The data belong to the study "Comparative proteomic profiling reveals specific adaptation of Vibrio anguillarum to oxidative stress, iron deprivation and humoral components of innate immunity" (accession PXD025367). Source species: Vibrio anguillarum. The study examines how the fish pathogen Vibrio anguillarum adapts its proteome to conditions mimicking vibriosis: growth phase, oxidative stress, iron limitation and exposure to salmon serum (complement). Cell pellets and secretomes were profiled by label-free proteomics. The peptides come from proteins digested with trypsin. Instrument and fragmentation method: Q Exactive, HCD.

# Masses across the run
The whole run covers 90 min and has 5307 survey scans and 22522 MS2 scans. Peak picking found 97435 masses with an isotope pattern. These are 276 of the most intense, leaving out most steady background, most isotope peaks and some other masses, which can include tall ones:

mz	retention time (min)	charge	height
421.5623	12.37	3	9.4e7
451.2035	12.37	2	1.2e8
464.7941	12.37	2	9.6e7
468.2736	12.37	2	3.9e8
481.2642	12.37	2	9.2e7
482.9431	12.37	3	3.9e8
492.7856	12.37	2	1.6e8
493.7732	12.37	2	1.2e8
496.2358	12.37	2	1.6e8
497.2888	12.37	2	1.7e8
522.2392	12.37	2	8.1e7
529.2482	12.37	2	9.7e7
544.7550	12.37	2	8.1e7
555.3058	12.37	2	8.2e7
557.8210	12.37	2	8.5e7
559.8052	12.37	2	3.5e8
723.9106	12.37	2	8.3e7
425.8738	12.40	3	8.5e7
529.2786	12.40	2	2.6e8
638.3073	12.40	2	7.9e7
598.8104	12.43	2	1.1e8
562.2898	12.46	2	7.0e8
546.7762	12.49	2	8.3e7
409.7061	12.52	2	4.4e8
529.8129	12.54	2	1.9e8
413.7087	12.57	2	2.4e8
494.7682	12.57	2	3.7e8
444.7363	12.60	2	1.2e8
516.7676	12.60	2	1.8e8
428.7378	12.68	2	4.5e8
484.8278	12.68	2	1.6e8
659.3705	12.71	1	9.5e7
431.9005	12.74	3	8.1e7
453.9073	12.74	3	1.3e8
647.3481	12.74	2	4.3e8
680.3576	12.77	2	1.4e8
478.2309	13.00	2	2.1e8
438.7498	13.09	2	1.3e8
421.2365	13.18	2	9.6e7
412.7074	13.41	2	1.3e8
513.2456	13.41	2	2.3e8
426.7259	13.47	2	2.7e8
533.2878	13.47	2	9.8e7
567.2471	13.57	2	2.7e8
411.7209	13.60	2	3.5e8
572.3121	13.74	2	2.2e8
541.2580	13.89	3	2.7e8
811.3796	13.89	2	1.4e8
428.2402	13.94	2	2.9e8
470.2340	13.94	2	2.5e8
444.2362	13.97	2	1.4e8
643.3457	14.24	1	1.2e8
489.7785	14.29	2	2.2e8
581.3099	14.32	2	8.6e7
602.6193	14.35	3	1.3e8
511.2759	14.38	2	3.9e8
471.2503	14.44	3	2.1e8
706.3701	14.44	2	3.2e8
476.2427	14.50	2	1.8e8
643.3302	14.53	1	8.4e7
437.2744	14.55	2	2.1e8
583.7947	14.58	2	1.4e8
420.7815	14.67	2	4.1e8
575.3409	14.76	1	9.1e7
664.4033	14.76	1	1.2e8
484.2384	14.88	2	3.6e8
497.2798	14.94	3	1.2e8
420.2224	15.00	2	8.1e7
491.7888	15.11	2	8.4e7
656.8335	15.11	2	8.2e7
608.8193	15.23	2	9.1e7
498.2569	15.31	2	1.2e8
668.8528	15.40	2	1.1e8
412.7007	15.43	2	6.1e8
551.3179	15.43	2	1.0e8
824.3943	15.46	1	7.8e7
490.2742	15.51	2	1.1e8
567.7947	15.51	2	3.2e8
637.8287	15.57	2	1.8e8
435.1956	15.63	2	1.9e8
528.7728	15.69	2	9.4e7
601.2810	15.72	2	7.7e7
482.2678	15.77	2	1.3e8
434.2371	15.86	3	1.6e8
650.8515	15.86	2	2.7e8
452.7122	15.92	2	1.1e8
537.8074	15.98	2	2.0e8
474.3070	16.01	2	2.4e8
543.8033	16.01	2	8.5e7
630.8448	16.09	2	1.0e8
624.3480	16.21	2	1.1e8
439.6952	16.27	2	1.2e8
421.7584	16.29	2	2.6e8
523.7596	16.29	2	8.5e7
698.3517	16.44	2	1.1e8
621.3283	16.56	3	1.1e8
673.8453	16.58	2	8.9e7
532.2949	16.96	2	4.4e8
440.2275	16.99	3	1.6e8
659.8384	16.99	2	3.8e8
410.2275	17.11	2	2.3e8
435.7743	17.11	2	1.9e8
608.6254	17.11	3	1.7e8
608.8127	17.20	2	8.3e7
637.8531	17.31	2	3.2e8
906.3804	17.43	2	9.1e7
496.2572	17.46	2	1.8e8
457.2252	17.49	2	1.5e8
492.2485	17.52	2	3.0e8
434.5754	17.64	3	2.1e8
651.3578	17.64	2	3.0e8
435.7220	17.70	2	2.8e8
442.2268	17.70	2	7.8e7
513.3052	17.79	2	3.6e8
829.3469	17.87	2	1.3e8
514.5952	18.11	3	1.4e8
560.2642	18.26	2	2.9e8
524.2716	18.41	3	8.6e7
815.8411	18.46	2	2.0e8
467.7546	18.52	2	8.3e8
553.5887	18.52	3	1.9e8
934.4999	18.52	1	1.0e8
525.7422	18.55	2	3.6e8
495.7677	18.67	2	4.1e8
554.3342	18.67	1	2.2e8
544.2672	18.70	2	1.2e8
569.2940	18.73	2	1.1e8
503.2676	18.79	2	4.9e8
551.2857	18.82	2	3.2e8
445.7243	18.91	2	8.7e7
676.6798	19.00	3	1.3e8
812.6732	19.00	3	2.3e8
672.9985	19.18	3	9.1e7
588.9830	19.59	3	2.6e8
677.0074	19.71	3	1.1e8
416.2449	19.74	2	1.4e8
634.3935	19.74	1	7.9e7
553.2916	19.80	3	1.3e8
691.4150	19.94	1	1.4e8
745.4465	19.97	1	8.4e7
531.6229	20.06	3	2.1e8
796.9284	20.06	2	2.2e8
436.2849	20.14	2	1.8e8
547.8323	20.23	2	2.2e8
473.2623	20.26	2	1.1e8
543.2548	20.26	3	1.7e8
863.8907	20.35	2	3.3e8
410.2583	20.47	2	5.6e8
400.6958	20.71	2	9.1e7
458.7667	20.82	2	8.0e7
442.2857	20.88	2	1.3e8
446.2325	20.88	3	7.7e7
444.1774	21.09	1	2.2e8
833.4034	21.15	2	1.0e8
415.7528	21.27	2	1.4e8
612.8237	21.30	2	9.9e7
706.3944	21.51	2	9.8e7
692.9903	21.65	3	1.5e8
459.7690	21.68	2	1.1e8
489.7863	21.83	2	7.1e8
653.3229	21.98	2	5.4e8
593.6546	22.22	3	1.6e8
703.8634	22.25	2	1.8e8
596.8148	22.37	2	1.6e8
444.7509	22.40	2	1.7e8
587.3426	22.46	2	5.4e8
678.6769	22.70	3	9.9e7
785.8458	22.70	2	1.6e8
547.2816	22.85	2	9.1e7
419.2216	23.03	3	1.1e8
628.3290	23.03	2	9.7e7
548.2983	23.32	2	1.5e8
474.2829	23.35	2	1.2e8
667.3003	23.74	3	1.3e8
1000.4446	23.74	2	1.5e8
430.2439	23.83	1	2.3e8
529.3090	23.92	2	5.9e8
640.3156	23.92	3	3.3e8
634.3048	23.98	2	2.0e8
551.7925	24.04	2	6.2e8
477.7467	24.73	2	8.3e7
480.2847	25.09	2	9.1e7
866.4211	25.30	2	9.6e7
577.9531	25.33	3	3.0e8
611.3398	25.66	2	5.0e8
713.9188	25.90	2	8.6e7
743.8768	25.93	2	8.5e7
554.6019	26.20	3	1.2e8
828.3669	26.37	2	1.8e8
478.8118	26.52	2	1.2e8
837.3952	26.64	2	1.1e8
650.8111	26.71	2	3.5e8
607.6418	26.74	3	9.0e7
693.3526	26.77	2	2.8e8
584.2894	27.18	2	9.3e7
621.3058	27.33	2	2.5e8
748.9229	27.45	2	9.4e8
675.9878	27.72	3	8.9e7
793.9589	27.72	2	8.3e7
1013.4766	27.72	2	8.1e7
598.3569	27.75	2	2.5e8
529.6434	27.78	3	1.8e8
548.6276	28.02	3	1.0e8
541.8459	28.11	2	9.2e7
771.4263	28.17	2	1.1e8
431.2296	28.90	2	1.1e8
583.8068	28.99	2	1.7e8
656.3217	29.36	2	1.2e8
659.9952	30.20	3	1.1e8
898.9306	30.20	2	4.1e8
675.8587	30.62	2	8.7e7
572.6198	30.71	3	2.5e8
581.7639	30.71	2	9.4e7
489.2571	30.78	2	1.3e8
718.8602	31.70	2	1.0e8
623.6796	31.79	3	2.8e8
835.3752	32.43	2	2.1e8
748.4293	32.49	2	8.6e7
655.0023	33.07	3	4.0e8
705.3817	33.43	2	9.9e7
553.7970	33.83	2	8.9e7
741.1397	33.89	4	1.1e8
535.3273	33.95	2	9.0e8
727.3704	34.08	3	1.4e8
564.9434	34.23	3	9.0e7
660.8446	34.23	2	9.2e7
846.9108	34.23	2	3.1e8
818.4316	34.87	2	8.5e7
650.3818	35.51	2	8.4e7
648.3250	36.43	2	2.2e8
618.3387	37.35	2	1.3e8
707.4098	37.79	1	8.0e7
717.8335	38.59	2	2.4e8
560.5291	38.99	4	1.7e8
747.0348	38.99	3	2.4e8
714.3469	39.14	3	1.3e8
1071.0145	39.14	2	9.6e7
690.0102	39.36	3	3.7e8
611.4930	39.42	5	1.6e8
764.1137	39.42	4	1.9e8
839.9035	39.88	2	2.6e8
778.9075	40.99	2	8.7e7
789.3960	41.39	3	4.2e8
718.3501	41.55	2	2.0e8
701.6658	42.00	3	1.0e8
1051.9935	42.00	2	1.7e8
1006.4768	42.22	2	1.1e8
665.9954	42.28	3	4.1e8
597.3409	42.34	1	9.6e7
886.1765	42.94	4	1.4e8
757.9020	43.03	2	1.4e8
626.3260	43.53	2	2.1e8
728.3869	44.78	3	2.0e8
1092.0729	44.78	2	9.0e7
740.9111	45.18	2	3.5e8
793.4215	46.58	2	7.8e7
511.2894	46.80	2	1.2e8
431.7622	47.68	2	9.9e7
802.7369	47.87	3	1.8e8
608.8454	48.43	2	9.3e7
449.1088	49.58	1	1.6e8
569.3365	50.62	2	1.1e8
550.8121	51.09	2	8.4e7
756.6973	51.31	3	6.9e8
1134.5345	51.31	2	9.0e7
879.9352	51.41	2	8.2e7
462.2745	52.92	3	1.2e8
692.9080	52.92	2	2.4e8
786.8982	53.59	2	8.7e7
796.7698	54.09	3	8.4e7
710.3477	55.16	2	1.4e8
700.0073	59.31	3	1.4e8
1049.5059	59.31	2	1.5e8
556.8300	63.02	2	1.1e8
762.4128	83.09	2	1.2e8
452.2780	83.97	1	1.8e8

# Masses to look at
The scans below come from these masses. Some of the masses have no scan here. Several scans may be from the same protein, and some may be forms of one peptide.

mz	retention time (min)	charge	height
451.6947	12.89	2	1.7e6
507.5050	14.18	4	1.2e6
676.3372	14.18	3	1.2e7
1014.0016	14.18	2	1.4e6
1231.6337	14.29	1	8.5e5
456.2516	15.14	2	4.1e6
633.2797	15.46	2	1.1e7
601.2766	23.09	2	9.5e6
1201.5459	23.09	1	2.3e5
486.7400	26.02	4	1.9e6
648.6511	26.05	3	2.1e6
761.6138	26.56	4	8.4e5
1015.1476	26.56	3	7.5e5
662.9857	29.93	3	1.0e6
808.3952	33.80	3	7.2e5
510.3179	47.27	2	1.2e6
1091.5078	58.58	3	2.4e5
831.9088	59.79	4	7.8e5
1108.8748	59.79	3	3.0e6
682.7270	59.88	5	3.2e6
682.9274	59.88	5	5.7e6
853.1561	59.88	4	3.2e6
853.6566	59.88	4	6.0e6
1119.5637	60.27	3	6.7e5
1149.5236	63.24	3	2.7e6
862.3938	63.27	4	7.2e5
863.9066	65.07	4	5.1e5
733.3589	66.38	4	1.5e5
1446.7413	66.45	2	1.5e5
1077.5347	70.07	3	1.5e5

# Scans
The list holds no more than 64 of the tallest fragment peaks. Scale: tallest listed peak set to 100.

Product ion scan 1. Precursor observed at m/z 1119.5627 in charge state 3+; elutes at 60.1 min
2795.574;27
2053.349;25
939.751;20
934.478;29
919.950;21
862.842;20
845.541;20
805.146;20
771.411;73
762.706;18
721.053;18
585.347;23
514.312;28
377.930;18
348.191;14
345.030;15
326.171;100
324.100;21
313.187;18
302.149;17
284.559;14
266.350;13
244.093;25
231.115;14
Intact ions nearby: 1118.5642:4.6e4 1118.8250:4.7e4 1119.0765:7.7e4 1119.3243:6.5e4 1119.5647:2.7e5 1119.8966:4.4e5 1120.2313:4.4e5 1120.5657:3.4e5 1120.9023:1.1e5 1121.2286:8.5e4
Potential peptides:
1. GFPIDQLANNADYLEVC[Carbamidomethyl]YILLYGEAPNRK	low, 60%
Assigned peaks: 302.15 b3; 313.19 internal QLA; 326.17 internal PID; 514.31 y4; 585.35 y5; 771.41 b7; 934.48 y8

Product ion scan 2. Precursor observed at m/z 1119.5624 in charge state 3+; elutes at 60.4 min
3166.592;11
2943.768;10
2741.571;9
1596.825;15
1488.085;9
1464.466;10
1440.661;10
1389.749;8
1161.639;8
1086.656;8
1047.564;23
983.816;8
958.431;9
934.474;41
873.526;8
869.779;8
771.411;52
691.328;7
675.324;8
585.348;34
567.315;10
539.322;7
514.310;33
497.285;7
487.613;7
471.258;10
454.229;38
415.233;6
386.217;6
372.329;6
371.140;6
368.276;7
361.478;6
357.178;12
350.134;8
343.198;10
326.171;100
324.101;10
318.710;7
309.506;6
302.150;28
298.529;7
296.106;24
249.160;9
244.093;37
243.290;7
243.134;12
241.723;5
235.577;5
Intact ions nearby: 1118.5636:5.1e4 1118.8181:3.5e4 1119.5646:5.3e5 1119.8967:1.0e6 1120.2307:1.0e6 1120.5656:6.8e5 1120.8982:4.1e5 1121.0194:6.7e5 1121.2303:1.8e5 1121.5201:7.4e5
Potential peptides:
1. GFPIDQLANNADYLEVC[Carbamidomethyl]YILLYGEAPNRK	high, 90%
Assigned peaks: 302.15 b3; 326.17 internal PID; 350.13 internal ADY; 357.18 internal IDQ; 415.23 b4; 454.23 internal PIDQ; 497.29 y4-NH3; 514.31 y4; 567.32 internal PIDQL; 585.35 y5; 771.41 b7; 934.47 y8; 1047.56 y9; 1596.83 y13

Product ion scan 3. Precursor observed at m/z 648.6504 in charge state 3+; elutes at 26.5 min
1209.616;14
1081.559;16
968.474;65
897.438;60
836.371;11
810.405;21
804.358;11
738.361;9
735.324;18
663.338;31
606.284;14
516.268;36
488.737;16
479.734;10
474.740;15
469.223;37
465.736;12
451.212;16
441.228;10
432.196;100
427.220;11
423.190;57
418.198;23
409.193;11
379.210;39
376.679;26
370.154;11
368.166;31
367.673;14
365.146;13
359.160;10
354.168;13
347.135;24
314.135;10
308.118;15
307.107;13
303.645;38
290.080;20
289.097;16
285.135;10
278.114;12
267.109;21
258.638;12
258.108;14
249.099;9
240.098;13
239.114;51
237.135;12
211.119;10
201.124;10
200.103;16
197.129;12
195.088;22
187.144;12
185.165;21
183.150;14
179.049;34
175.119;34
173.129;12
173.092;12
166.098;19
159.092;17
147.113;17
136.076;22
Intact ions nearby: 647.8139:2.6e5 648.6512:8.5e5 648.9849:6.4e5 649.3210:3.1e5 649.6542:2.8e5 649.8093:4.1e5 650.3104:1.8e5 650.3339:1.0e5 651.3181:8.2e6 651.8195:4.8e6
Potential peptides:
1. HTMVHEQIASFFHGFR	very high, 99%
Assigned peaks: 175.12 y1; 195.09 internal HG; 211.12 a2; 237.14 internal VH; 239.11 b2; 240.10 internal EQ-H2O; 249.10 internal HE-H2O; 258.11 internal EQ; 258.64 y4^2; 267.11 internal HE; 285.14 internal FH; 303.65 b5^2; 359.16 b6-H2O^2; 368.17 b6^2; 370.15 b3; 379.21 y3; 423.19 b7-H2O^2; 432.20 b7^2; 441.23 a4; 451.21 b4-H2O; 469.22 b4; 479.73 b8-H2O^2; 488.74 b8^2; 516.27 y4; 606.28 b5; 663.34 y5; 735.32 b6; 738.36 y12^2; 810.41 y6; 897.44 y7; 968.47 y8; 1081.56 y9; 1209.62 y10

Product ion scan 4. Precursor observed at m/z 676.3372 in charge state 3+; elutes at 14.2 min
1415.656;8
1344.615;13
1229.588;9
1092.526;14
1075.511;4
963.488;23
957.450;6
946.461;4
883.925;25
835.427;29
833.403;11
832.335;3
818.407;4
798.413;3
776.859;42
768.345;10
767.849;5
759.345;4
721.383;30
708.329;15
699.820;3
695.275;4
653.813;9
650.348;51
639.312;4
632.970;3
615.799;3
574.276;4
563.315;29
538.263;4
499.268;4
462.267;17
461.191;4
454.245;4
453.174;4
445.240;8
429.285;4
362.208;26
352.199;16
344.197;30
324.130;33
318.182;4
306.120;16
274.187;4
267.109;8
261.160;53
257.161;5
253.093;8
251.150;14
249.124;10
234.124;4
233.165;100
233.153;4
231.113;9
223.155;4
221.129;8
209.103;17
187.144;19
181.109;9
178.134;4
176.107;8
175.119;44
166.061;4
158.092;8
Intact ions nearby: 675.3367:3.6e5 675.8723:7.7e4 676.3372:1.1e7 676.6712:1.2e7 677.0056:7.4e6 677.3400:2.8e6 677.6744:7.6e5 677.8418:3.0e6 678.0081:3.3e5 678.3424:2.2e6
Potential peptides:
1. IFTLHADHEQNASTSTVR	very high, 99%
Assigned peaks: 158.09 y1-NH3; 175.12 y1; 181.11 internal HA-CO; 209.10 internal HA; 221.13 internal FT-CO; 223.16 internal LH-CO; 231.11 internal FT-H2O; 233.17 a2; 249.12 internal FT; 251.15 internal LH; 253.09 internal DH; 257.16 y2-NH3; 261.16 b2; 267.11 internal HE; 274.19 y2; 324.13 internal HAD; 344.20 b3-H2O; 352.20 internal TLH; 362.21 b3; 445.24 y4-NH3; 453.17 internal ADHE; 461.19 internal HADH; 462.27 y4; 499.27 internal FTLH; 563.32 y5; 650.35 y6; 653.81 b11^2; 699.82 y13-NH3^2; 708.33 y13^2; 721.38 y7; 767.85 y14-H2O^2; 768.35 y14-NH3^2; 776.86 y14^2; 798.41 b7; 818.41 y8-NH3; 833.40 y15^2; 835.43 y8; 883.93 y16^2; 946.46 y9-NH3; 957.45 y17^2; 963.49 y9; 1075.51 y10-NH3; 1092.53 y10; 1229.59 y11; 1344.62 y12; 1415.66 y13

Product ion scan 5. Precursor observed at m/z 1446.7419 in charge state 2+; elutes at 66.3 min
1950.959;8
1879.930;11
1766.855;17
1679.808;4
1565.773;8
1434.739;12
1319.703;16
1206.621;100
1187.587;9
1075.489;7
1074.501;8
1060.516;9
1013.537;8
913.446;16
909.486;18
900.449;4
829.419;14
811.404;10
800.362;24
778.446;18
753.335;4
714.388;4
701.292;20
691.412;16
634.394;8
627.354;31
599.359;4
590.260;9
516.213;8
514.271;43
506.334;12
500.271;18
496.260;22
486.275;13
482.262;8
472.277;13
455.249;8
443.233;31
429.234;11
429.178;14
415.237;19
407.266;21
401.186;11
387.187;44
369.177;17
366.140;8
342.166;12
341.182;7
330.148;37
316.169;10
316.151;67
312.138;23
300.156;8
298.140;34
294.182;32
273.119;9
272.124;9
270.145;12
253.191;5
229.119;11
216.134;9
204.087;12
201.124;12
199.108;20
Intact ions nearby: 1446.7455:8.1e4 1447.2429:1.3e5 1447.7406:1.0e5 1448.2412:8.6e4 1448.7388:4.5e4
Potential peptides:
1. LSDLAPTMLALSNMDIPAEMSGQVLFK	very high, 99%
Assigned peaks: 199.11 internal PT; 201.12 b2; 229.12 internal DL; 270.15 internal APT; 273.12 internal SGQ; 294.18 y2; 298.14 b3-H2O; 300.16 internal DLA; 312.14 internal PTM-H2O; 316.15 b3; 316.17 internal MLA; 330.15 internal PTM; 387.19 internal SDLA; 401.19 internal APTM; 407.27 y3; 429.18 internal PAEM; 429.23 b4; 443.23 internal PTML; 472.28 a5; 482.26 b5-H2O; 500.27 b5; 506.33 y4; 514.27 internal PTMLA; 516.21 internal PAEMS; 627.35 internal PTMLAL; 634.39 y5; 691.41 y6; 778.45 y7; 811.40 b8-H2O; 829.42 b8; 909.49 y8; 1013.54 b10; 1206.62 y11; 1319.70 y12; 1434.74 y13; 1565.77 y14; 1679.81 y15; 1766.86 y16; 1879.93 y17; 1950.96 y18

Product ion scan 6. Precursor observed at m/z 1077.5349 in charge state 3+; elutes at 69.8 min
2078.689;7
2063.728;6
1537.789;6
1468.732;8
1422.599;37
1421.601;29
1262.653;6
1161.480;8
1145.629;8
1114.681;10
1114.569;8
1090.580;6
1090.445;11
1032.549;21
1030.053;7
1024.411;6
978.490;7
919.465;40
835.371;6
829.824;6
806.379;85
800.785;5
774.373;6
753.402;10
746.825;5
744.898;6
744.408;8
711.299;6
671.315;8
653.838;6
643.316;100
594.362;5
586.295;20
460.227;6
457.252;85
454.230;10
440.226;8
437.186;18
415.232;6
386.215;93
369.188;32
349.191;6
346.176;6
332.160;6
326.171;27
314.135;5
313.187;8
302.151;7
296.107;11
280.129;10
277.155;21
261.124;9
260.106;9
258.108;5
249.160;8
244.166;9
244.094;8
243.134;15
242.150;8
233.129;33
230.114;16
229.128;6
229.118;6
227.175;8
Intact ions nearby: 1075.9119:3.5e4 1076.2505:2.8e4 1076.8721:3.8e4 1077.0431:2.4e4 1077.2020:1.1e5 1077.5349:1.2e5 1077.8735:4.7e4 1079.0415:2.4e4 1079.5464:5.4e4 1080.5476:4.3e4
Potential peptides:
1. GFPIDQLANNADYLEVC[Carbamidomethyl]YILLYGEAPNR isolated at M+2	high, 85%
Assigned peaks: 227.18 internal IL; 229.12 internal ID; 229.13 y4^2; 242.15 internal QL; 243.13 internal LE; 244.09 internal DQ; 249.16 internal YL-CO; 258.11 internal GEA; 260.11 internal VC[Carbamidomethyl]; 277.16 internal YL; 302.15 b3; 313.19 internal QLA; 326.17 internal PID; 369.19 y3-NH3; 386.22 y3; 415.23 b4; 437.19 internal C[Carbamidomethyl]YI; 440.23 y4-NH3; 454.23 internal PIDQ; 457.25 y4; 586.30 y5; 643.32 y6; 753.40 b7-H2O; 806.38 y7; 919.47 y8; 978.49 y16-NH3^2; 1032.55 y9; 1145.63 y10; 1468.73 y12

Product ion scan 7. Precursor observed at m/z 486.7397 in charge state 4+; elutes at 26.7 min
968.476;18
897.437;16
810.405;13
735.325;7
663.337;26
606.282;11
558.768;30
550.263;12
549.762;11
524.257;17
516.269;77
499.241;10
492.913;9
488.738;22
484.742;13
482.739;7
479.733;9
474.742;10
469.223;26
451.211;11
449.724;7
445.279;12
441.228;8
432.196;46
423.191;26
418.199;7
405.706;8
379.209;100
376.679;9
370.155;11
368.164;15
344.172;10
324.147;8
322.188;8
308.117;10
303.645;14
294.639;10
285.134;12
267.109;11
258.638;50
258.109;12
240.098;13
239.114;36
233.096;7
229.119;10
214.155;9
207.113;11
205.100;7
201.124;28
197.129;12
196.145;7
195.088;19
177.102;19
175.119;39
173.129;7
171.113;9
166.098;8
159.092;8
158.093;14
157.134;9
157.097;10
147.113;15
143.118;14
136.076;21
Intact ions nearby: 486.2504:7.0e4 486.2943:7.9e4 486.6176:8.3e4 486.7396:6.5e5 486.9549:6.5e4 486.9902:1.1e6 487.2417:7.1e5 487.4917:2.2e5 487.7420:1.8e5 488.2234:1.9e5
The same neutral mass as scan 3, at another charge and at about the same time. Recurring here: that scan's y1, y3, y4, y4^2, y5, y6, y7 and y8.
Potential peptides:
1. HTMVHEQIASFFHGFR	very high, 99%
Assigned peaks: 158.09 y1-NH3; 175.12 y1; 195.09 internal HG; 205.10 internal TM-CO; 233.10 internal TM; 239.11 b2; 240.10 internal EQ-H2O; 258.11 internal EQ; 258.64 y4^2; 267.11 internal HE; 285.13 internal FH; 294.64 b5-H2O^2; 303.65 b5^2; 322.19 y2; 368.16 b6^2; 370.16 b3; 379.21 y3; 405.71 y6^2; 423.19 b7-H2O^2; 432.20 b7^2; 441.23 a4; 451.21 b4-H2O; 469.22 b4; 479.73 b8-H2O^2; 484.74 y8^2; 488.74 b8^2; 499.24 y4-NH3; 516.27 y4; 524.26 b9^2; 558.77 b10-H2O^2; 606.28 b5; 663.34 y5; 735.33 b6; 810.41 y6; 897.44 y7; 968.48 y8

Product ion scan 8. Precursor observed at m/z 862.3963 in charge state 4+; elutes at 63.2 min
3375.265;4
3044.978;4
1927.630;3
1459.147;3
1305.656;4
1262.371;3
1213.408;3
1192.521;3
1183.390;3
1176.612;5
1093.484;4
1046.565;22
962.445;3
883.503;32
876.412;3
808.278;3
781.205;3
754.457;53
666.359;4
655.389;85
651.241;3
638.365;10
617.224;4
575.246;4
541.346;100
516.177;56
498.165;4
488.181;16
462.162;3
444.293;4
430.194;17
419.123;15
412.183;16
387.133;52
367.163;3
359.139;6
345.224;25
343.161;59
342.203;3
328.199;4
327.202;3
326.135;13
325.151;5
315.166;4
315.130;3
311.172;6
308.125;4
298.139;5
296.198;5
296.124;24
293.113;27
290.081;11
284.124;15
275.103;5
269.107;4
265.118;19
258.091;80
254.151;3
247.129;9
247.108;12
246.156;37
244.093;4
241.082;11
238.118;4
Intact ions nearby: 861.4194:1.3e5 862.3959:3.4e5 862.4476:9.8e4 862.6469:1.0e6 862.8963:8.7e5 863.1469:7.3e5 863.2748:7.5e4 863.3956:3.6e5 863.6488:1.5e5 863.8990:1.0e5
Potential peptides:
1. NDLSYAENFLHMMFATPC[Carbamidomethyl]EEYEVNPVVAR	high, 90%
Assigned peaks: 244.09 internal EN; 246.16 y2; 258.09 internal PC[Carbamidomethyl]; 265.12 internal EY-CO; 269.11 internal HM; 275.10 internal EY-H2O; 290.08 internal C[Carbamidomethyl]E; 293.11 internal EY; 296.20 internal PVV; 311.17 internal VNP; 315.13 internal AEN; 315.17 a3; 325.15 b3-H2O; 326.14 b3-NH3; 328.20 y6^2; 343.16 b3; 345.22 y3; 359.14 internal TPC[Carbamidomethyl]; 387.13 internal PC[Carbamidomethyl]E; 412.18 b4-H2O; 419.12 internal C[Carbamidomethyl]EE; 430.19 b4; 444.29 y4; 488.18 internal TPC[Carbamidomethyl]E; 516.18 internal PC[Carbamidomethyl]EE; 541.35 y5; 575.25 b5-H2O; 638.37 y6-NH3; 655.39 y6; 754.46 y7; 808.28 internal PC[Carbamidomethyl]EEYE; 883.50 y8; 1046.57 y9

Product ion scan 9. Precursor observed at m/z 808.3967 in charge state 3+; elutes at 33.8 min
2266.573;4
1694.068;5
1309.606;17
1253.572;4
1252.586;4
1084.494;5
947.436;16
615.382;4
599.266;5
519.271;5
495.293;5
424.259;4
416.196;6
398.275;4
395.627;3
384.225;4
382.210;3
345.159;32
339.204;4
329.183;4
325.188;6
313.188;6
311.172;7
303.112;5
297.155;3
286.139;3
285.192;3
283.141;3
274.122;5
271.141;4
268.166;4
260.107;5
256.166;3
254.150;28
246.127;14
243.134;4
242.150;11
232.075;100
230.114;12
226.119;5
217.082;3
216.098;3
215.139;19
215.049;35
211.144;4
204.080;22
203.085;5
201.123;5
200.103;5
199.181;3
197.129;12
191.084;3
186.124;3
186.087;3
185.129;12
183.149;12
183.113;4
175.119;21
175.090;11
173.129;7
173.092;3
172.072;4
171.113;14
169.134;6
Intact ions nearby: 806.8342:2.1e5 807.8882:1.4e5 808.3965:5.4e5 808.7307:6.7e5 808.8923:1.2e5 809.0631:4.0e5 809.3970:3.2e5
Potential peptides:
1. AC[Carbamidomethyl]IAAGIASLWGPAHGGANEAC[Carbamidomethyl]LR	high, 90%
Assigned peaks: 175.12 y1; 186.09 internal GGA; 200.10 internal AAG; 204.08 a2; 226.12 internal GPA; 232.08 b2; 242.15 internal AGI; 256.17 internal IAA; 313.19 internal IAAG; 329.18 internal GIAS; 345.16 b3; 416.20 b4; 519.27 y4; 947.44 y9; 1084.49 y10; 1252.59 y12; 1309.61 y13

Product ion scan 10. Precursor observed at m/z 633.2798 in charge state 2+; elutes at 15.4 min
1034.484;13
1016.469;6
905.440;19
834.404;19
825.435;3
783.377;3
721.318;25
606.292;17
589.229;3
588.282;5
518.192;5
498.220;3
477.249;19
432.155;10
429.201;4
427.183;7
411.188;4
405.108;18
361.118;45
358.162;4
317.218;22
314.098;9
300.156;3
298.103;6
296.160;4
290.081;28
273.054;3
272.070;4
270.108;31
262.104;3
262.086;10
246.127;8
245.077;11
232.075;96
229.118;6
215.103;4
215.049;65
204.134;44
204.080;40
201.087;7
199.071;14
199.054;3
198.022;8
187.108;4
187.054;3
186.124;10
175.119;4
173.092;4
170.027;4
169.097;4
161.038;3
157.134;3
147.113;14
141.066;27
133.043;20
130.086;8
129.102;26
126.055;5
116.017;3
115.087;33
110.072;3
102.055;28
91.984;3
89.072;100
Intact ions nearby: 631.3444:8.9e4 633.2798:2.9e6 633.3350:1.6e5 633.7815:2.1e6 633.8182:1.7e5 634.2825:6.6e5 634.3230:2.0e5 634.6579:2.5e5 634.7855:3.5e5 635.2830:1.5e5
Potential peptides:
1. AC[Carbamidomethyl]EALDEC[Carbamidomethyl]IGK	very high, 99%
Assigned peaks: 102.06 immonium E; 129.10 y1-H2O; 130.09 y1-NH3; 133.04 immonium C(cam); 147.11 y1; 173.09 internal EA-CO; 186.12 y2-H2O; 187.11 y2-NH3; 201.09 internal EA; 204.08 a2; 204.13 y2; 229.12 internal LD; 232.08 b2; 245.08 internal DE; 262.09 internal C[Carbamidomethyl]E-CO; 272.07 internal C[Carbamidomethyl]E-H2O; 290.08 internal C[Carbamidomethyl]E; 300.16 internal ALD; 317.22 y3; 358.16 internal LDE; 361.12 b3; 405.11 internal DEC[Carbamidomethyl]; 429.20 internal EALD; 432.16 b4; 477.25 y4; 518.19 internal LDEC[Carbamidomethyl]; 588.28 y5-H2O; 606.29 y5; 721.32 y6; 834.40 y7; 905.44 y8; 1016.47 y9-H2O; 1034.48 y9

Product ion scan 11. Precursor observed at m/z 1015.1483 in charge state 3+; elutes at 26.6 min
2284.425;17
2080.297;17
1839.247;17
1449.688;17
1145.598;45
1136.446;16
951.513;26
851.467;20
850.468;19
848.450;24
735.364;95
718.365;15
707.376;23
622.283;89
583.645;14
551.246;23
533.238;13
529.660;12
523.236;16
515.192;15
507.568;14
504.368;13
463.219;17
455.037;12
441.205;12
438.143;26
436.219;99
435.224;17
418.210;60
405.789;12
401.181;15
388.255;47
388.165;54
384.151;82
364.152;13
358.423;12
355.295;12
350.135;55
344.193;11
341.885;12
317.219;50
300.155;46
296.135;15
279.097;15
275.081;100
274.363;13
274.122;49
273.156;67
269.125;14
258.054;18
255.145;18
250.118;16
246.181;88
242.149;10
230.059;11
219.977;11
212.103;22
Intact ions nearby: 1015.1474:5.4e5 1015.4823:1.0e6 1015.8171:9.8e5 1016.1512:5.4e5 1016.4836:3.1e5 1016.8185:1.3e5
Potential peptides:
1. SGKYDAIIC[Carbamidomethyl]NYPNGDMVGHTGIYEAAVK	high, 90%
Assigned peaks: 212.10 internal PN; 242.15 internal AAV; 246.18 y2; 255.15 b3-H2O; 269.13 internal PNG; 273.16 b3; 274.12 internal IC[Carbamidomethyl]; 275.08 internal C[Carbamidomethyl]N; 279.10 internal YD; 296.14 internal GHT; 300.16 internal DAI; 317.22 y3; 350.14 internal YDA; 364.15 internal YEA; 384.15 internal PNGD; 388.17 internal IC[Carbamidomethyl]N; 388.26 y4; 418.21 b4-H2O; 435.22 internal TGIY; 436.22 b4; 438.14 internal C[Carbamidomethyl]NY; 463.22 internal YDAI; 515.19 internal PNGDM; 533.24 b5-H2O; 551.25 b5; 622.28 b6; 707.38 a7; 735.36 b7; 848.45 b8; 850.47 y8; 851.47 y8 M+1; 951.51 y9; 1145.60 y11

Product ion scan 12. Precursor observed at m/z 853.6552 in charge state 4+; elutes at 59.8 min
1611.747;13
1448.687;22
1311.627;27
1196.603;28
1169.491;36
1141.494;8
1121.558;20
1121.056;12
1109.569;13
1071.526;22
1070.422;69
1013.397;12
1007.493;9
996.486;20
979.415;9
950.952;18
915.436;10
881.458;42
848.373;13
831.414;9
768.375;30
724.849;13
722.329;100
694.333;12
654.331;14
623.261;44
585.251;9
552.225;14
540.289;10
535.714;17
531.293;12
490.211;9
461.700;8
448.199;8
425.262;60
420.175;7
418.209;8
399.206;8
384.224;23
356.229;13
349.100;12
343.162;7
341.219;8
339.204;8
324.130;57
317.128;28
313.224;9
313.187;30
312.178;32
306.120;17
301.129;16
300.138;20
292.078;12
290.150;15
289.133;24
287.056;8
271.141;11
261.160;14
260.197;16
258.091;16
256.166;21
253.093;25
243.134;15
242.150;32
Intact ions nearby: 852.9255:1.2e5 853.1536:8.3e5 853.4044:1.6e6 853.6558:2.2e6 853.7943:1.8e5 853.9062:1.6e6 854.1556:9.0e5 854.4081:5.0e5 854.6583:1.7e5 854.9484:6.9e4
Potential peptides:
1. DAHPMAVMC[Carbamidomethyl]GVVGALAAFYHDSLDINNDIHR isolated at M+2	very high, 99%
Assigned peaks: 242.15 internal GAL; 253.09 internal HD; 256.17 internal GVV; 290.15 internal AAF; 292.08 internal MC[Carbamidomethyl]; 300.14 internal PMA; 301.13 internal YH; 306.12 b3-H2O; 312.18 y2; 313.19 internal GVVG; 317.13 internal C[Carbamidomethyl]GV; 324.13 b3; 341.22 internal VGAL; 343.16 internal DIN; 349.10 internal MC[Carbamidomethyl]G; 399.21 internal PMAV; 425.26 y3; 448.20 internal FYH; 535.71 b10^2; 540.29 y4; 552.23 b5; 585.25 b11^2; 623.26 b6; 654.33 y5; 694.33 a7; 722.33 b7; 724.85 y12^2; 768.38 y6; 881.46 y7; 915.44 y15^2; 950.95 y16^2; 996.49 y8; 1007.49 y17^2; 1013.40 b9; 1070.42 b10; 1071.53 y19^2; 1109.57 y9; 1121.06 y20^2; 1121.56 y20^2 M+1; 1141.49 a11; 1169.49 b11; 1196.60 y10; 1311.63 y11; 1448.69 y12; 1611.75 y13

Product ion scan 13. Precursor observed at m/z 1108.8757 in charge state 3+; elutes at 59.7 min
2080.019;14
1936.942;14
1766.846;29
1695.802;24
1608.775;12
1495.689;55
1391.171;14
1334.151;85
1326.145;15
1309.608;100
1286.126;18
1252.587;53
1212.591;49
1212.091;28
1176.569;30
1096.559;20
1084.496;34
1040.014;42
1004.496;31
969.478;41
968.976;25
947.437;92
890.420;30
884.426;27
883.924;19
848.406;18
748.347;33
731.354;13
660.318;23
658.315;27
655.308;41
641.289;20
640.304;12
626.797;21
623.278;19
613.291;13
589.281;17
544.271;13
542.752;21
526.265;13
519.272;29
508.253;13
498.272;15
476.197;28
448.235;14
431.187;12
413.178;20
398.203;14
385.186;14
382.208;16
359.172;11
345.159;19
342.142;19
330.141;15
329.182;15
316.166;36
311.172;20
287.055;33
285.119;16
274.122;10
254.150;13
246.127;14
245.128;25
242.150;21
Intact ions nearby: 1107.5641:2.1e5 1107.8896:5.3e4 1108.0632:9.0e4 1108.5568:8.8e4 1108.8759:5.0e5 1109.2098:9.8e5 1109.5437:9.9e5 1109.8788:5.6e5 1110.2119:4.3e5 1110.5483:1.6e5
Relative to scan 9, this peptide measures about 901.44 Da heavier. The peaks in common include that scan's y4, y9, y10, y12 and y13.
Potential peptides:
1. LAGSSGANPFAC[Carbamidomethyl]IAAGIASLWGPAHGGANEAC[Carbamidomethyl]LR	very high, 99%
Assigned peaks: 242.15 b3; 245.13 internal PF; 246.13 internal C[Carbamidomethyl]I-CO; 274.12 internal C[Carbamidomethyl]I; 311.17 b4-H2O; 316.17 internal PFA; 329.18 b4; 330.14 internal SGAN; 345.16 internal AC[Carbamidomethyl]I; 359.17 internal NPF; 398.20 b5-H2O; 448.24 y3; 476.20 internal PFAC[Carbamidomethyl]; 519.27 y4; 526.27 b7-H2O; 542.75 y10^2; 544.27 b7; 589.28 internal PFAC[Carbamidomethyl]I; 626.80 y12^2; 640.30 b8-H2O; 641.29 b8-NH3; 655.31 y13^2; 658.32 b8; 660.32 internal PFAC[Carbamidomethyl]IA; 748.35 y14^2; 848.41 y16^2; 883.92 y17^2; 884.43 b10-H2O; 890.42 y8; 947.44 y9; 968.98 y19^2; 969.48 y19^2 M+1; 1004.50 y20^2; 1040.01 y21^2; 1084.50 y10; 1096.56 y22^2; 1176.57 y23^2; 1212.09 y24^2; 1212.59 y24^2 M+1; 1252.59 y12; 1309.61 y13; 1334.15 y26^2; 1391.17 y27^2; 1495.69 y14; 1608.78 y15; 1695.80 y16; 1766.85 y17; 1936.94 y19

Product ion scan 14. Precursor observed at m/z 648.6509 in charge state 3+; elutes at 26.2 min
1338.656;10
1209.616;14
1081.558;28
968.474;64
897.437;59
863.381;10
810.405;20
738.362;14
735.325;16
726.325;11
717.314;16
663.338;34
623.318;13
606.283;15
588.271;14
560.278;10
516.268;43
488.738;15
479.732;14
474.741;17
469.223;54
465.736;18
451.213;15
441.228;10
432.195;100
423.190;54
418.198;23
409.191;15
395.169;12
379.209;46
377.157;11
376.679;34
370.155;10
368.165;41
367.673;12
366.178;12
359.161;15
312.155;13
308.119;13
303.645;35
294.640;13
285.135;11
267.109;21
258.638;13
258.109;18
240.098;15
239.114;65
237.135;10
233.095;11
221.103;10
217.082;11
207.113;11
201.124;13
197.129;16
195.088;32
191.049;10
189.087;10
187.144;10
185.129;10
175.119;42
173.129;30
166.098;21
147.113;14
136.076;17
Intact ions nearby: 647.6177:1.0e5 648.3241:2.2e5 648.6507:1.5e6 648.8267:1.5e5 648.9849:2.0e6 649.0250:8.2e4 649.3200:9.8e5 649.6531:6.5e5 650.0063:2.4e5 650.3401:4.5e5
Same neutral mass as scan 7, at another charge. Shared peaks include that scan's y1, y3, y4, y4^2, y5, y6, y7 and y8.
Potential peptides:
1. HTMVHEQIASFFHGFR	very high, 99%
Assigned peaks: 175.12 y1; 185.13 internal IA; 195.09 internal HG; 221.10 b2-H2O; 233.10 internal TM; 237.14 internal VH; 239.11 b2; 240.10 internal EQ-H2O; 258.11 internal EQ; 258.64 y4^2; 267.11 internal HE; 285.14 internal FH; 294.64 b5-H2O^2; 303.65 b5^2; 359.16 b6-H2O^2; 366.18 internal VHE; 368.17 b6^2; 370.16 b3; 377.16 internal HEQ-H2O; 379.21 y3; 395.17 internal HEQ; 423.19 b7-H2O^2; 432.20 b7^2; 441.23 a4; 451.21 b4-H2O; 469.22 b4; 479.73 b8-H2O^2; 488.74 b8^2; 516.27 y4; 588.27 b5-H2O; 606.28 b5; 663.34 y5; 717.31 b6-H2O; 735.33 b6; 738.36 y12^2; 810.41 y6; 863.38 b7; 897.44 y7; 968.47 y8; 1081.56 y9; 1209.62 y10; 1338.66 y11

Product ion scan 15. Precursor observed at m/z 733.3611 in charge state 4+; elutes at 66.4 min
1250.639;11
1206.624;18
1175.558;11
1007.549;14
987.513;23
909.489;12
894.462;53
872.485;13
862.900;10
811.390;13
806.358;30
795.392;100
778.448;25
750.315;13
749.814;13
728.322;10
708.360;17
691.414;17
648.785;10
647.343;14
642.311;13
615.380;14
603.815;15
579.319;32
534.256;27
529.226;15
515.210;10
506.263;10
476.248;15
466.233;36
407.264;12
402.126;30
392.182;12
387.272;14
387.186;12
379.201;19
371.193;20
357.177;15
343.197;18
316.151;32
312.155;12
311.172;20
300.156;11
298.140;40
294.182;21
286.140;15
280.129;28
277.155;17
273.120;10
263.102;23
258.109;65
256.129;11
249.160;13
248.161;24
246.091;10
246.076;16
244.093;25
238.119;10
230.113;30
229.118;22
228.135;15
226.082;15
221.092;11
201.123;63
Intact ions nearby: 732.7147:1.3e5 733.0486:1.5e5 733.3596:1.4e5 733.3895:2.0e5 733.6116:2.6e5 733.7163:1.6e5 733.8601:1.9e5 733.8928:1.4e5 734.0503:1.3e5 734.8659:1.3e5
Potential peptides:
1. LSDLAPTMLALSNM[Oxidation]DIPAEMSGQVLFK with a sodium ion in place of a proton (+21.982 Da); the site is not settled	very low, 30%
2. LSDLAPTM[Oxidation]LALSNMDIPAEMSGQVLFK with a sodium ion in place of a proton (+21.982 Da) (unlocalised)	very low, 10%
Too few site-determining ions to place the modification firmly.
Assigned peaks for the first candidate: 201.12 b2; 273.12 internal SGQ; 277.16 y2-NH3; 294.18 y2; 298.14 b3-H2O; 300.16 internal DLA; 316.15 b3; 387.19 internal SDLA; 407.26 y3; 579.32 b6-H2O; 603.82 y11^2; 691.41 y6; 778.45 y7; 909.49 y8; 1206.62 y11

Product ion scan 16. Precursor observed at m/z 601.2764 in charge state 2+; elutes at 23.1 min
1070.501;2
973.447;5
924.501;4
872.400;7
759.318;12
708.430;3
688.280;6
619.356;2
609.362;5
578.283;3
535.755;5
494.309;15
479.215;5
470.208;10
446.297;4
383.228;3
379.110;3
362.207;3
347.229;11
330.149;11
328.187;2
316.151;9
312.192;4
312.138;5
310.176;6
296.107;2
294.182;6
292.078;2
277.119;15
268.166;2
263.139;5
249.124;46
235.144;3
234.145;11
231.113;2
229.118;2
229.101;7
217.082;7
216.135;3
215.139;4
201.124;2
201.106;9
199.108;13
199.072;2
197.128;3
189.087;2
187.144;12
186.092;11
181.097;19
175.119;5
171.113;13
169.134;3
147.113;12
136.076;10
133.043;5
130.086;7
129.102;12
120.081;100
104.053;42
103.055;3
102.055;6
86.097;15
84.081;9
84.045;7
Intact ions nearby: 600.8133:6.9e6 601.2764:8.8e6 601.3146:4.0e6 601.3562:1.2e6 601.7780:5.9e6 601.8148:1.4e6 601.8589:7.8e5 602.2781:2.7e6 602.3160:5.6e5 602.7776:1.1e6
Potential peptides:
1. MPTLAAM[Oxidation]C[Carbamidomethyl]YK	high, 85%
2. MPTLASMC[Carbamidomethyl]YK	very low, 5%
More than one sequence is compatible with the scan.
Assigned peaks for the first candidate: 84.08 immonium K-NH3; 86.10 immonium L/I; 104.05 immonium M; 129.10 y1-H2O; 130.09 y1-NH3; 133.04 immonium C(cam); 136.08 immonium Y; 147.11 y1; 201.11 a2; 229.10 b2; 294.18 internal PTL-H2O; 310.18 y2; 312.14 b3-H2O; 312.19 internal PTL; 330.15 b3; 379.11 internal AM[Oxidation]C[Carbamidomethyl]; 383.23 internal PTLA; 470.21 y3; 535.76 y9^2; 688.28 y5; 759.32 y6; 872.40 y7; 973.45 y8; 1070.50 y9

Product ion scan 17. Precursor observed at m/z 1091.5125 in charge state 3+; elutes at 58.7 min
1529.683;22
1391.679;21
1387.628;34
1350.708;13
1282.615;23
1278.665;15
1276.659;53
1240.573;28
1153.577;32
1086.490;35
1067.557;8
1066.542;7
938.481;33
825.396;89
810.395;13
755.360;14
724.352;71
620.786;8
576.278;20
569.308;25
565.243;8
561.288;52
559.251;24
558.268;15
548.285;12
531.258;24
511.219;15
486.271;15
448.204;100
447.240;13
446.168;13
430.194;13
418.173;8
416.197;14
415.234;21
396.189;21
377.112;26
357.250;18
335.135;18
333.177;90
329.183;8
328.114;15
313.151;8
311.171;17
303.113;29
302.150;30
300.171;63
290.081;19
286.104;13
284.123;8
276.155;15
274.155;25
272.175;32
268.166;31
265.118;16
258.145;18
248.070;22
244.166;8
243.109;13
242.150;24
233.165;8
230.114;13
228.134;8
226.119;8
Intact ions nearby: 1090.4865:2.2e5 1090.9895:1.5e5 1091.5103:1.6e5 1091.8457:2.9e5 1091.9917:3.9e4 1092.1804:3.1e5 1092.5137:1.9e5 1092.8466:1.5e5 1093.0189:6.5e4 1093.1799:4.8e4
Potential peptides:
1. LGANGYFTFDPGFLATASC[Carbamidomethyl]ESQITYIDGEK	very high, 99%
Assigned peaks: 242.15 b3; 243.11 internal GAN; 248.07 internal SC[Carbamidomethyl]; 258.15 y2-H2O; 265.12 internal TY; 276.16 y2; 290.08 internal C[Carbamidomethyl]E; 302.15 internal PGF; 311.17 internal SQI-H2O; 329.18 internal SQI; 333.18 y3; 335.14 internal NGY; 377.11 internal SC[Carbamidomethyl]E; 396.19 b5-NH3; 415.23 internal PGFL; 430.19 y4-H2O; 448.20 y4; 486.27 internal PGFLA; 511.22 internal FTFD; 548.29 a6; 558.27 b6-H2O; 559.25 b6-NH3; 561.29 y5; 576.28 b6; 724.35 y6; 825.40 y7; 938.48 y8; 1066.54 y9; 1086.49 b10; 1153.58 y10; 1240.57 b12; 1282.62 y11; 1387.63 b13; 1529.68 y13

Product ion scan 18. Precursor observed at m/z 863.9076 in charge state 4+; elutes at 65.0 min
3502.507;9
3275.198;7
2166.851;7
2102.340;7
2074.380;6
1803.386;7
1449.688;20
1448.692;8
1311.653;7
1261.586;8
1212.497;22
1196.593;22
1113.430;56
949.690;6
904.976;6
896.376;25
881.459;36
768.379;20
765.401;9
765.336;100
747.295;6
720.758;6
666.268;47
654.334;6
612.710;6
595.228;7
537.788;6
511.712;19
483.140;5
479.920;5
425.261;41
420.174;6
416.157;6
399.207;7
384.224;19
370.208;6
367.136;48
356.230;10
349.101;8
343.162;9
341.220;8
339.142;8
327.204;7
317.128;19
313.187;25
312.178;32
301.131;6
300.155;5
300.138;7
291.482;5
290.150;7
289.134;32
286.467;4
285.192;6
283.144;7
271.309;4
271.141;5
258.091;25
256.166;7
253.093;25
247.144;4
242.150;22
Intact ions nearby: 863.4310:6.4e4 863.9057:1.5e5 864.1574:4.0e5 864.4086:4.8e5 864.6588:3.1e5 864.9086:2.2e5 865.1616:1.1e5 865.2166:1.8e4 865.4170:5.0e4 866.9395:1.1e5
Potential peptides:
1. [Carbamyl]-DAHPMAVMC[Carbamidomethyl]GVVGALAAFYHDSLDINNDIHR	high, 85%
Assigned peaks: 242.15 internal GAL; 253.09 internal HD; 256.17 internal GVV; 290.15 internal AAF; 300.14 internal PMA; 301.13 internal YH; 312.18 y2; 313.19 internal GVVG; 317.13 internal C[Carbamidomethyl]GV; 327.20 internal VVGA; 339.14 a3; 341.22 internal VGAL; 343.16 internal DIN; 349.10 internal MC[Carbamidomethyl]G; 367.14 b3; 399.21 internal PMAV; 416.16 internal YHD; 425.26 y3; 595.23 b5; 654.33 y5; 666.27 b6; 765.34 b7; 768.38 y6; 881.46 y7; 896.38 b8; 1113.43 b10; 1196.59 y10; 1212.50 b11; 1448.69 y12

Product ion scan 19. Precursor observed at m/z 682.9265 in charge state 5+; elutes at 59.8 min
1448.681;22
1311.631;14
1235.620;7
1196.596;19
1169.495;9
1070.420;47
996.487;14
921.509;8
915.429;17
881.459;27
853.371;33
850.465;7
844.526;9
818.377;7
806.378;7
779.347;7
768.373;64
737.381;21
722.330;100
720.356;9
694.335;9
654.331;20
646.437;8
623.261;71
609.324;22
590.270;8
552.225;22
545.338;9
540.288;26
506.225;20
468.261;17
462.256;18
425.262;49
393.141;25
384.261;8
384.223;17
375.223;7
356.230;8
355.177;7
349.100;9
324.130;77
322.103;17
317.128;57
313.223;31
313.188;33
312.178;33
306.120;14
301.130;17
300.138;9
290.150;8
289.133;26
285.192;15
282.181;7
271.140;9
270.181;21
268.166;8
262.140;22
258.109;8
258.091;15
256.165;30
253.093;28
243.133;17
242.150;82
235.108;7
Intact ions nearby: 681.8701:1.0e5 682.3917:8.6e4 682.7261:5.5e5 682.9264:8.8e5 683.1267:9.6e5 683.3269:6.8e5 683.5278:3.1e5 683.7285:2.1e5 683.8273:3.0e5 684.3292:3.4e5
Potential peptides:
1. DAHPMAVMC[Carbamidomethyl]GVVGALAAFYHDSLDINNDIHR isolated at M+1	very high, 99%
Assigned peaks: 242.15 internal GAL; 253.09 internal HD; 256.17 internal GVV; 290.15 internal AAF; 300.14 internal PMA; 301.13 internal YH; 306.12 b3-H2O; 312.18 y2; 313.19 internal GVVG; 317.13 internal C[Carbamidomethyl]GV; 324.13 b3; 349.10 internal MC[Carbamidomethyl]G; 425.26 y3; 540.29 y4; 552.23 b5; 623.26 b6; 654.33 y5; 694.34 a7; 722.33 b7; 768.37 y6; 806.38 y13^2; 853.37 b8; 881.46 y7; 915.43 y15^2; 996.49 y8; 1070.42 b10; 1169.50 b11; 1196.60 y10; 1311.63 y11; 1448.68 y12

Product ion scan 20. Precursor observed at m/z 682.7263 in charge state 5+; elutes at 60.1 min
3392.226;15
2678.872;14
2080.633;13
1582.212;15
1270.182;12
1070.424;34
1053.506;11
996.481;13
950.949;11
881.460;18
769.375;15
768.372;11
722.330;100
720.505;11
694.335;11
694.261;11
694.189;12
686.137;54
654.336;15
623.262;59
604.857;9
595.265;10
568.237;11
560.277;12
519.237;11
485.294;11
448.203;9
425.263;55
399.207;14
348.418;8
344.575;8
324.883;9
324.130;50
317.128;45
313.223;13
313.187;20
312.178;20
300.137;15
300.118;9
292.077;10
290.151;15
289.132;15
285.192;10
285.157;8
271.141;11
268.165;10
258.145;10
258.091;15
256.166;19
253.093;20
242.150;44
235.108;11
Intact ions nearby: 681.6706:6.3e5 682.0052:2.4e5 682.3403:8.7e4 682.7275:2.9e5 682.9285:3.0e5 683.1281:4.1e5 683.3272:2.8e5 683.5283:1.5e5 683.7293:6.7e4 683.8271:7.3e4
Against scan 18, this peptide measures about 43.01 Da lighter. Shared peaks include that scan's y2, y3, y5, y6 and y7. Moved by the same mass: scan 18's b3 to 324.13, b6 to 623.26, b7 to 722.33, b10 to 1070.42.
Potential peptides:
1. DAHPMAVMC[Carbamidomethyl]GVVGALAAFYHDSLDINNDIHR	high, 90%
Assigned peaks: 242.15 internal GAL; 256.17 internal GVV; 290.15 internal AAF; 300.14 internal PMA; 312.18 y2; 313.19 internal GVVG; 317.13 internal C[Carbamidomethyl]GV; 324.13 b3; 399.21 internal PMAV; 425.26 y3; 519.24 internal AFYH; 595.27 a6; 623.26 b6; 654.34 y5; 694.34 a7; 722.33 b7; 768.37 y6; 881.46 y7; 950.95 y16^2; 996.48 y8; 1070.42 b10

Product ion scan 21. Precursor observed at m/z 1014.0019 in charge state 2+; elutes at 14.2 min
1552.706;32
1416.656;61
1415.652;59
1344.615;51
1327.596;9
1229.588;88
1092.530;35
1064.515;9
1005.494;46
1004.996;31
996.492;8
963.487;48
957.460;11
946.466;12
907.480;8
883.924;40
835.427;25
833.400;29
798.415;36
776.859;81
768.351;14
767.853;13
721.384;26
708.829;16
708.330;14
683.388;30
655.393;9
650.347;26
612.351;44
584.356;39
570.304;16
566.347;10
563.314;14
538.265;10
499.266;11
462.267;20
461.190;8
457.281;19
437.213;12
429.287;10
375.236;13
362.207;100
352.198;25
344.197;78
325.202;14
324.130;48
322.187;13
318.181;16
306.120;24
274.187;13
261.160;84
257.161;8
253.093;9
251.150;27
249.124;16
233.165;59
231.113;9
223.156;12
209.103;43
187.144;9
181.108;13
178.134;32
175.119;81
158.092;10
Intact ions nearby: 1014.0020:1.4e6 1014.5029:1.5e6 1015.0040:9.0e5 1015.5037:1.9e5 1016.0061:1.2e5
Same neutral mass as scan 4, in a different charge state and at about the same time. The peaks in common include that scan's y11, y12, y13, y13^2, y14^2, y15^2, y16^2 and y17^2.
Potential peptides:
1. IFTLHADHEQNASTSTVR	very high, 99%
Assigned peaks: 158.09 y1-NH3; 175.12 y1; 181.11 internal HA-CO; 209.10 internal HA; 223.16 internal LH-CO; 231.11 internal FT-H2O; 233.17 a2; 249.12 internal FT; 251.15 internal LH; 253.09 internal DH; 257.16 y2-NH3; 261.16 b2; 274.19 y2; 322.19 internal LHA; 324.13 internal HAD; 344.20 b3-H2O; 352.20 internal TLH; 362.21 b3; 375.24 y3; 437.21 internal LHAD; 457.28 b4-H2O; 461.19 internal HADH; 462.27 y4; 499.27 internal FTLH; 563.31 y5; 584.36 a5; 612.35 b5; 650.35 y6; 655.39 a6; 683.39 b6; 708.33 y13^2; 708.83 y13^2 M+1; 721.38 y7; 767.85 y14-H2O^2; 768.35 y14-NH3^2; 776.86 y14^2; 798.42 b7; 833.40 y15^2; 835.43 y8; 883.92 y16^2; 946.47 y9-NH3; 957.46 y17^2; 963.49 y9; 1005.00 p-H2O^2; 1005.49 p-NH3^2; 1064.52 b9; 1092.53 y10; 1229.59 y11; 1327.60 y12-NH3; 1344.62 y12; 1415.65 y13; 1416.66 y13 M+1; 1552.71 y14

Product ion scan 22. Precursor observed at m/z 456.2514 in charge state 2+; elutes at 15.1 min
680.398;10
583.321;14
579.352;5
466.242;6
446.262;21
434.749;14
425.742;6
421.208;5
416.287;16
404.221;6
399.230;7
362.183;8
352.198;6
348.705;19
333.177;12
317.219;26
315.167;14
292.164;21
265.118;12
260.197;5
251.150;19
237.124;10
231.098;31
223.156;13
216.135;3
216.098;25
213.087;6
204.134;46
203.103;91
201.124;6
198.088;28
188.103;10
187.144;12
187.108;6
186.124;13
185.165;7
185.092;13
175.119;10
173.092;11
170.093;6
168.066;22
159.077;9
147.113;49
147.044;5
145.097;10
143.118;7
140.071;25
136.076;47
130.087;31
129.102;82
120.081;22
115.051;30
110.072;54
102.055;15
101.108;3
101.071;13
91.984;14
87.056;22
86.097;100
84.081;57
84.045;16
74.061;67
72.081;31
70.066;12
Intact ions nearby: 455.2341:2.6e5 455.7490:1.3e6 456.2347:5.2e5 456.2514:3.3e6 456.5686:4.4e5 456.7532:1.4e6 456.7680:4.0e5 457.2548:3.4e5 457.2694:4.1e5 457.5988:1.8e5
Potential peptides:
1. [Carbamyl]-ATLHIEGK	high, 90%
Assigned peaks: 74.06 immonium T; 84.05 immonium E-H2O; 84.08 immonium K-NH3; 86.10 immonium L/I; 87.06 a1; 101.11 immonium K; 102.06 immonium E; 110.07 immonium H; 115.05 b1; 129.10 y1-H2O; 130.09 y1-NH3; 147.11 y1; 186.12 y2-H2O; 187.11 y2-NH3; 188.10 a2; 198.09 b2-H2O; 204.13 y2; 216.10 b2; 292.16 y5^2; 315.17 y3-H2O; 333.18 y3; 348.71 y6^2; 352.20 internal TLH; 399.23 y7^2; 446.26 y4; 466.24 b4; 583.32 y5

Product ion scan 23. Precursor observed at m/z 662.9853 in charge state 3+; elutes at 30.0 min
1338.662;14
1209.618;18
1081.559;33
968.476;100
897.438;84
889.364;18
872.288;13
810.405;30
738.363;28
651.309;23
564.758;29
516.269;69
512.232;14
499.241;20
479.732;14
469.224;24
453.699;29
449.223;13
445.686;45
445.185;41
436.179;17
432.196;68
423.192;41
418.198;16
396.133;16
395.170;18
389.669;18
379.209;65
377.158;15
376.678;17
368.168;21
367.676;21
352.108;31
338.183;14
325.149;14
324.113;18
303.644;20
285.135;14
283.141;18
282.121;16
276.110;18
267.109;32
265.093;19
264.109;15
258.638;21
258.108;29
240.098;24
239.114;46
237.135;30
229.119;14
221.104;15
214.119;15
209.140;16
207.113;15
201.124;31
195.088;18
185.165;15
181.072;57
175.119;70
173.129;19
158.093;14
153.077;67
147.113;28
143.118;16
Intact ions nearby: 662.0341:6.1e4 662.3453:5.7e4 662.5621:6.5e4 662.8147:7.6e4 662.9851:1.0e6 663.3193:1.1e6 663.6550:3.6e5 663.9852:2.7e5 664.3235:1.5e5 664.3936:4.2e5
Relative to scan 14, this peptide measures about 43.00 Da heavier. Recurring here: scan 14's y4^2, y6, y7, y8, y9, y10, y11 and y12^2. Moved by the same mass, divided by the ion's charge: that scan's b2 to 282.12, b4 to 512.23, b5^2 to 325.15, b6^2 to 389.67, b7^2 to 453.70.
Potential peptides:
1. [Carbamyl]-HTMVHEQIASFFHGFR	high, 85%
Assigned peaks: 153.08 a1; 158.09 y1-NH3; 175.12 y1; 181.07 b1; 195.09 internal HG; 209.14 internal VH-CO; 237.14 internal VH; 239.11 internal HE-CO; 240.10 internal EQ-H2O; 258.11 internal EQ; 258.64 y4^2; 264.11 b2-H2O; 267.11 internal HE; 282.12 b2; 285.14 internal FH; 325.15 b5^2; 377.16 internal HEQ-H2O; 379.21 y3; 389.67 b6^2; 395.17 internal HEQ; 445.19 b7-NH3^2; 445.69 b7-NH3^2 M+1; 449.22 y7^2; 453.70 b7^2; 469.22 internal TMVH; 499.24 y4-NH3; 512.23 b4; 516.27 y4; 738.36 y12^2; 810.41 y6; 889.36 b7-NH3; 897.44 y7; 968.48 y8; 1081.56 y9; 1209.62 y10; 1338.66 y11

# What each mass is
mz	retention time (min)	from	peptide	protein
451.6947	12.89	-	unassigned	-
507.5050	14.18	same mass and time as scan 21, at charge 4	IFTLHADHEQNASTSTVR	Citrate synthase (A0AAW4ACJ3)
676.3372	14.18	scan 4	IFTLHADHEQNASTSTVR	Citrate synthase (A0AAW4ACJ3)
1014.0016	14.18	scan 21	IFTLHADHEQNASTSTVR	Citrate synthase (A0AAW4ACJ3)
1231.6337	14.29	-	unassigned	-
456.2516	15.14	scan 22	[Carbamyl]-ATLHIEGK	Citrate synthase (A0AAW4ACJ3)
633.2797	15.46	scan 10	AC[Carbamidomethyl]EALDEC[Carbamidomethyl]IGK	gpmI
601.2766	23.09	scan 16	MPTLAAM[Oxidation]C[Carbamidomethyl]YK	-
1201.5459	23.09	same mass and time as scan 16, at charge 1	MPTLAAM[Oxidation]C[Carbamidomethyl]YK	-
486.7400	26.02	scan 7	HTMVHEQIASFFHGFR	Citrate synthase (A0AAW4ACJ3)
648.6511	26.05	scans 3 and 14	HTMVHEQIASFFHGFR	Citrate synthase (A0AAW4ACJ3)
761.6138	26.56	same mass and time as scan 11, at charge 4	SGKYDAIIC[Carbamidomethyl]NYPNGDMVGHTGIYEAAVK	gpmI
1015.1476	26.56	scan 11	SGKYDAIIC[Carbamidomethyl]NYPNGDMVGHTGIYEAAVK	gpmI
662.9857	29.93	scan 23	[Carbamyl]-HTMVHEQIASFFHGFR	Citrate synthase (A0AAW4ACJ3)
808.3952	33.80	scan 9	AC[Carbamidomethyl]IAAGIASLWGPAHGGANEAC[Carbamidomethyl]LR	Citrate synthase (A0AAW4ACJ3)
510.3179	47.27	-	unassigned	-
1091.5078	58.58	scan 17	LGANGYFTFDPGFLATASC[Carbamidomethyl]ESQITYIDGEK	Citrate synthase (A0AAW4ACJ3)
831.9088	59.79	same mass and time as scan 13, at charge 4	LAGSSGANPFAC[Carbamidomethyl]IAAGIASLWGPAHGGANEAC[Carbamidomethyl]LR	Citrate synthase (A0AAW4ACJ3)
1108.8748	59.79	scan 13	LAGSSGANPFAC[Carbamidomethyl]IAAGIASLWGPAHGGANEAC[Carbamidomethyl]LR	Citrate synthase (A0AAW4ACJ3)
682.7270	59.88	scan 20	DAHPMAVMC[Carbamidomethyl]GVVGALAAFYHDSLDINNDIHR	Citrate synthase (A0AAW4ACJ3)
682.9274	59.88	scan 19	DAHPMAVMC[Carbamidomethyl]GVVGALAAFYHDSLDINNDIHR isolated at M+1	Citrate synthase (A0AAW4ACJ3)
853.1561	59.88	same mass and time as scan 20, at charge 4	DAHPMAVMC[Carbamidomethyl]GVVGALAAFYHDSLDINNDIHR	Citrate synthase (A0AAW4ACJ3)
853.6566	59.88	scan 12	DAHPMAVMC[Carbamidomethyl]GVVGALAAFYHDSLDINNDIHR isolated at M+2	Citrate synthase (A0AAW4ACJ3)
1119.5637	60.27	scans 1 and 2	GFPIDQLANNADYLEVC[Carbamidomethyl]YILLYGEAPNRK	Citrate synthase (A0AAW4ACJ3)
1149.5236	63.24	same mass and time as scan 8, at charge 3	NDLSYAENFLHMMFATPC[Carbamidomethyl]EEYEVNPVVAR	Citrate synthase (A0AAW4ACJ3)
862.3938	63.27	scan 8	NDLSYAENFLHMMFATPC[Carbamidomethyl]EEYEVNPVVAR	Citrate synthase (A0AAW4ACJ3)
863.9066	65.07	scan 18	[Carbamyl]-DAHPMAVMC[Carbamidomethyl]GVVGALAAFYHDSLDINNDIHR	Citrate synthase (A0AAW4ACJ3)
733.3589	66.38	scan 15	LSDLAPTMLALSNM[Oxidation]DIPAEMSGQVLFK + a sodium ion in place of a proton (+21.982 Da) (site open) (only a guess)	gpmI, if the peptide is right
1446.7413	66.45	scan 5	LSDLAPTMLALSNMDIPAEMSGQVLFK	gpmI
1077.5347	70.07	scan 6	GFPIDQLANNADYLEVC[Carbamidomethyl]YILLYGEAPNR isolated at M+2	Citrate synthase (A0AAW4ACJ3)

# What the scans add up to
- Scans 2, 3, 4, 6, 7, 8, 9, 12, 13, 14, 17, 18, 19, 20, 21, 22 and 23: 10 peptides of Citrate synthase (EAY07_04315, A0AAW4ACJ3). These scans cover residues 6-13, 35-64, 71-99, 111-126, 128-158, 190-218 and 223-274 of its 429 residues. Scan 1 may belong here too.
- Scans 5, 10 and 11: 3 peptides of 2,3-bisphosphoglycerate-independent phosphoglycerate mutase (gpmI, A0A289G939). These scans cover residues 387-425 and 484-510 of its 510 residues. Scan 15 may belong here too.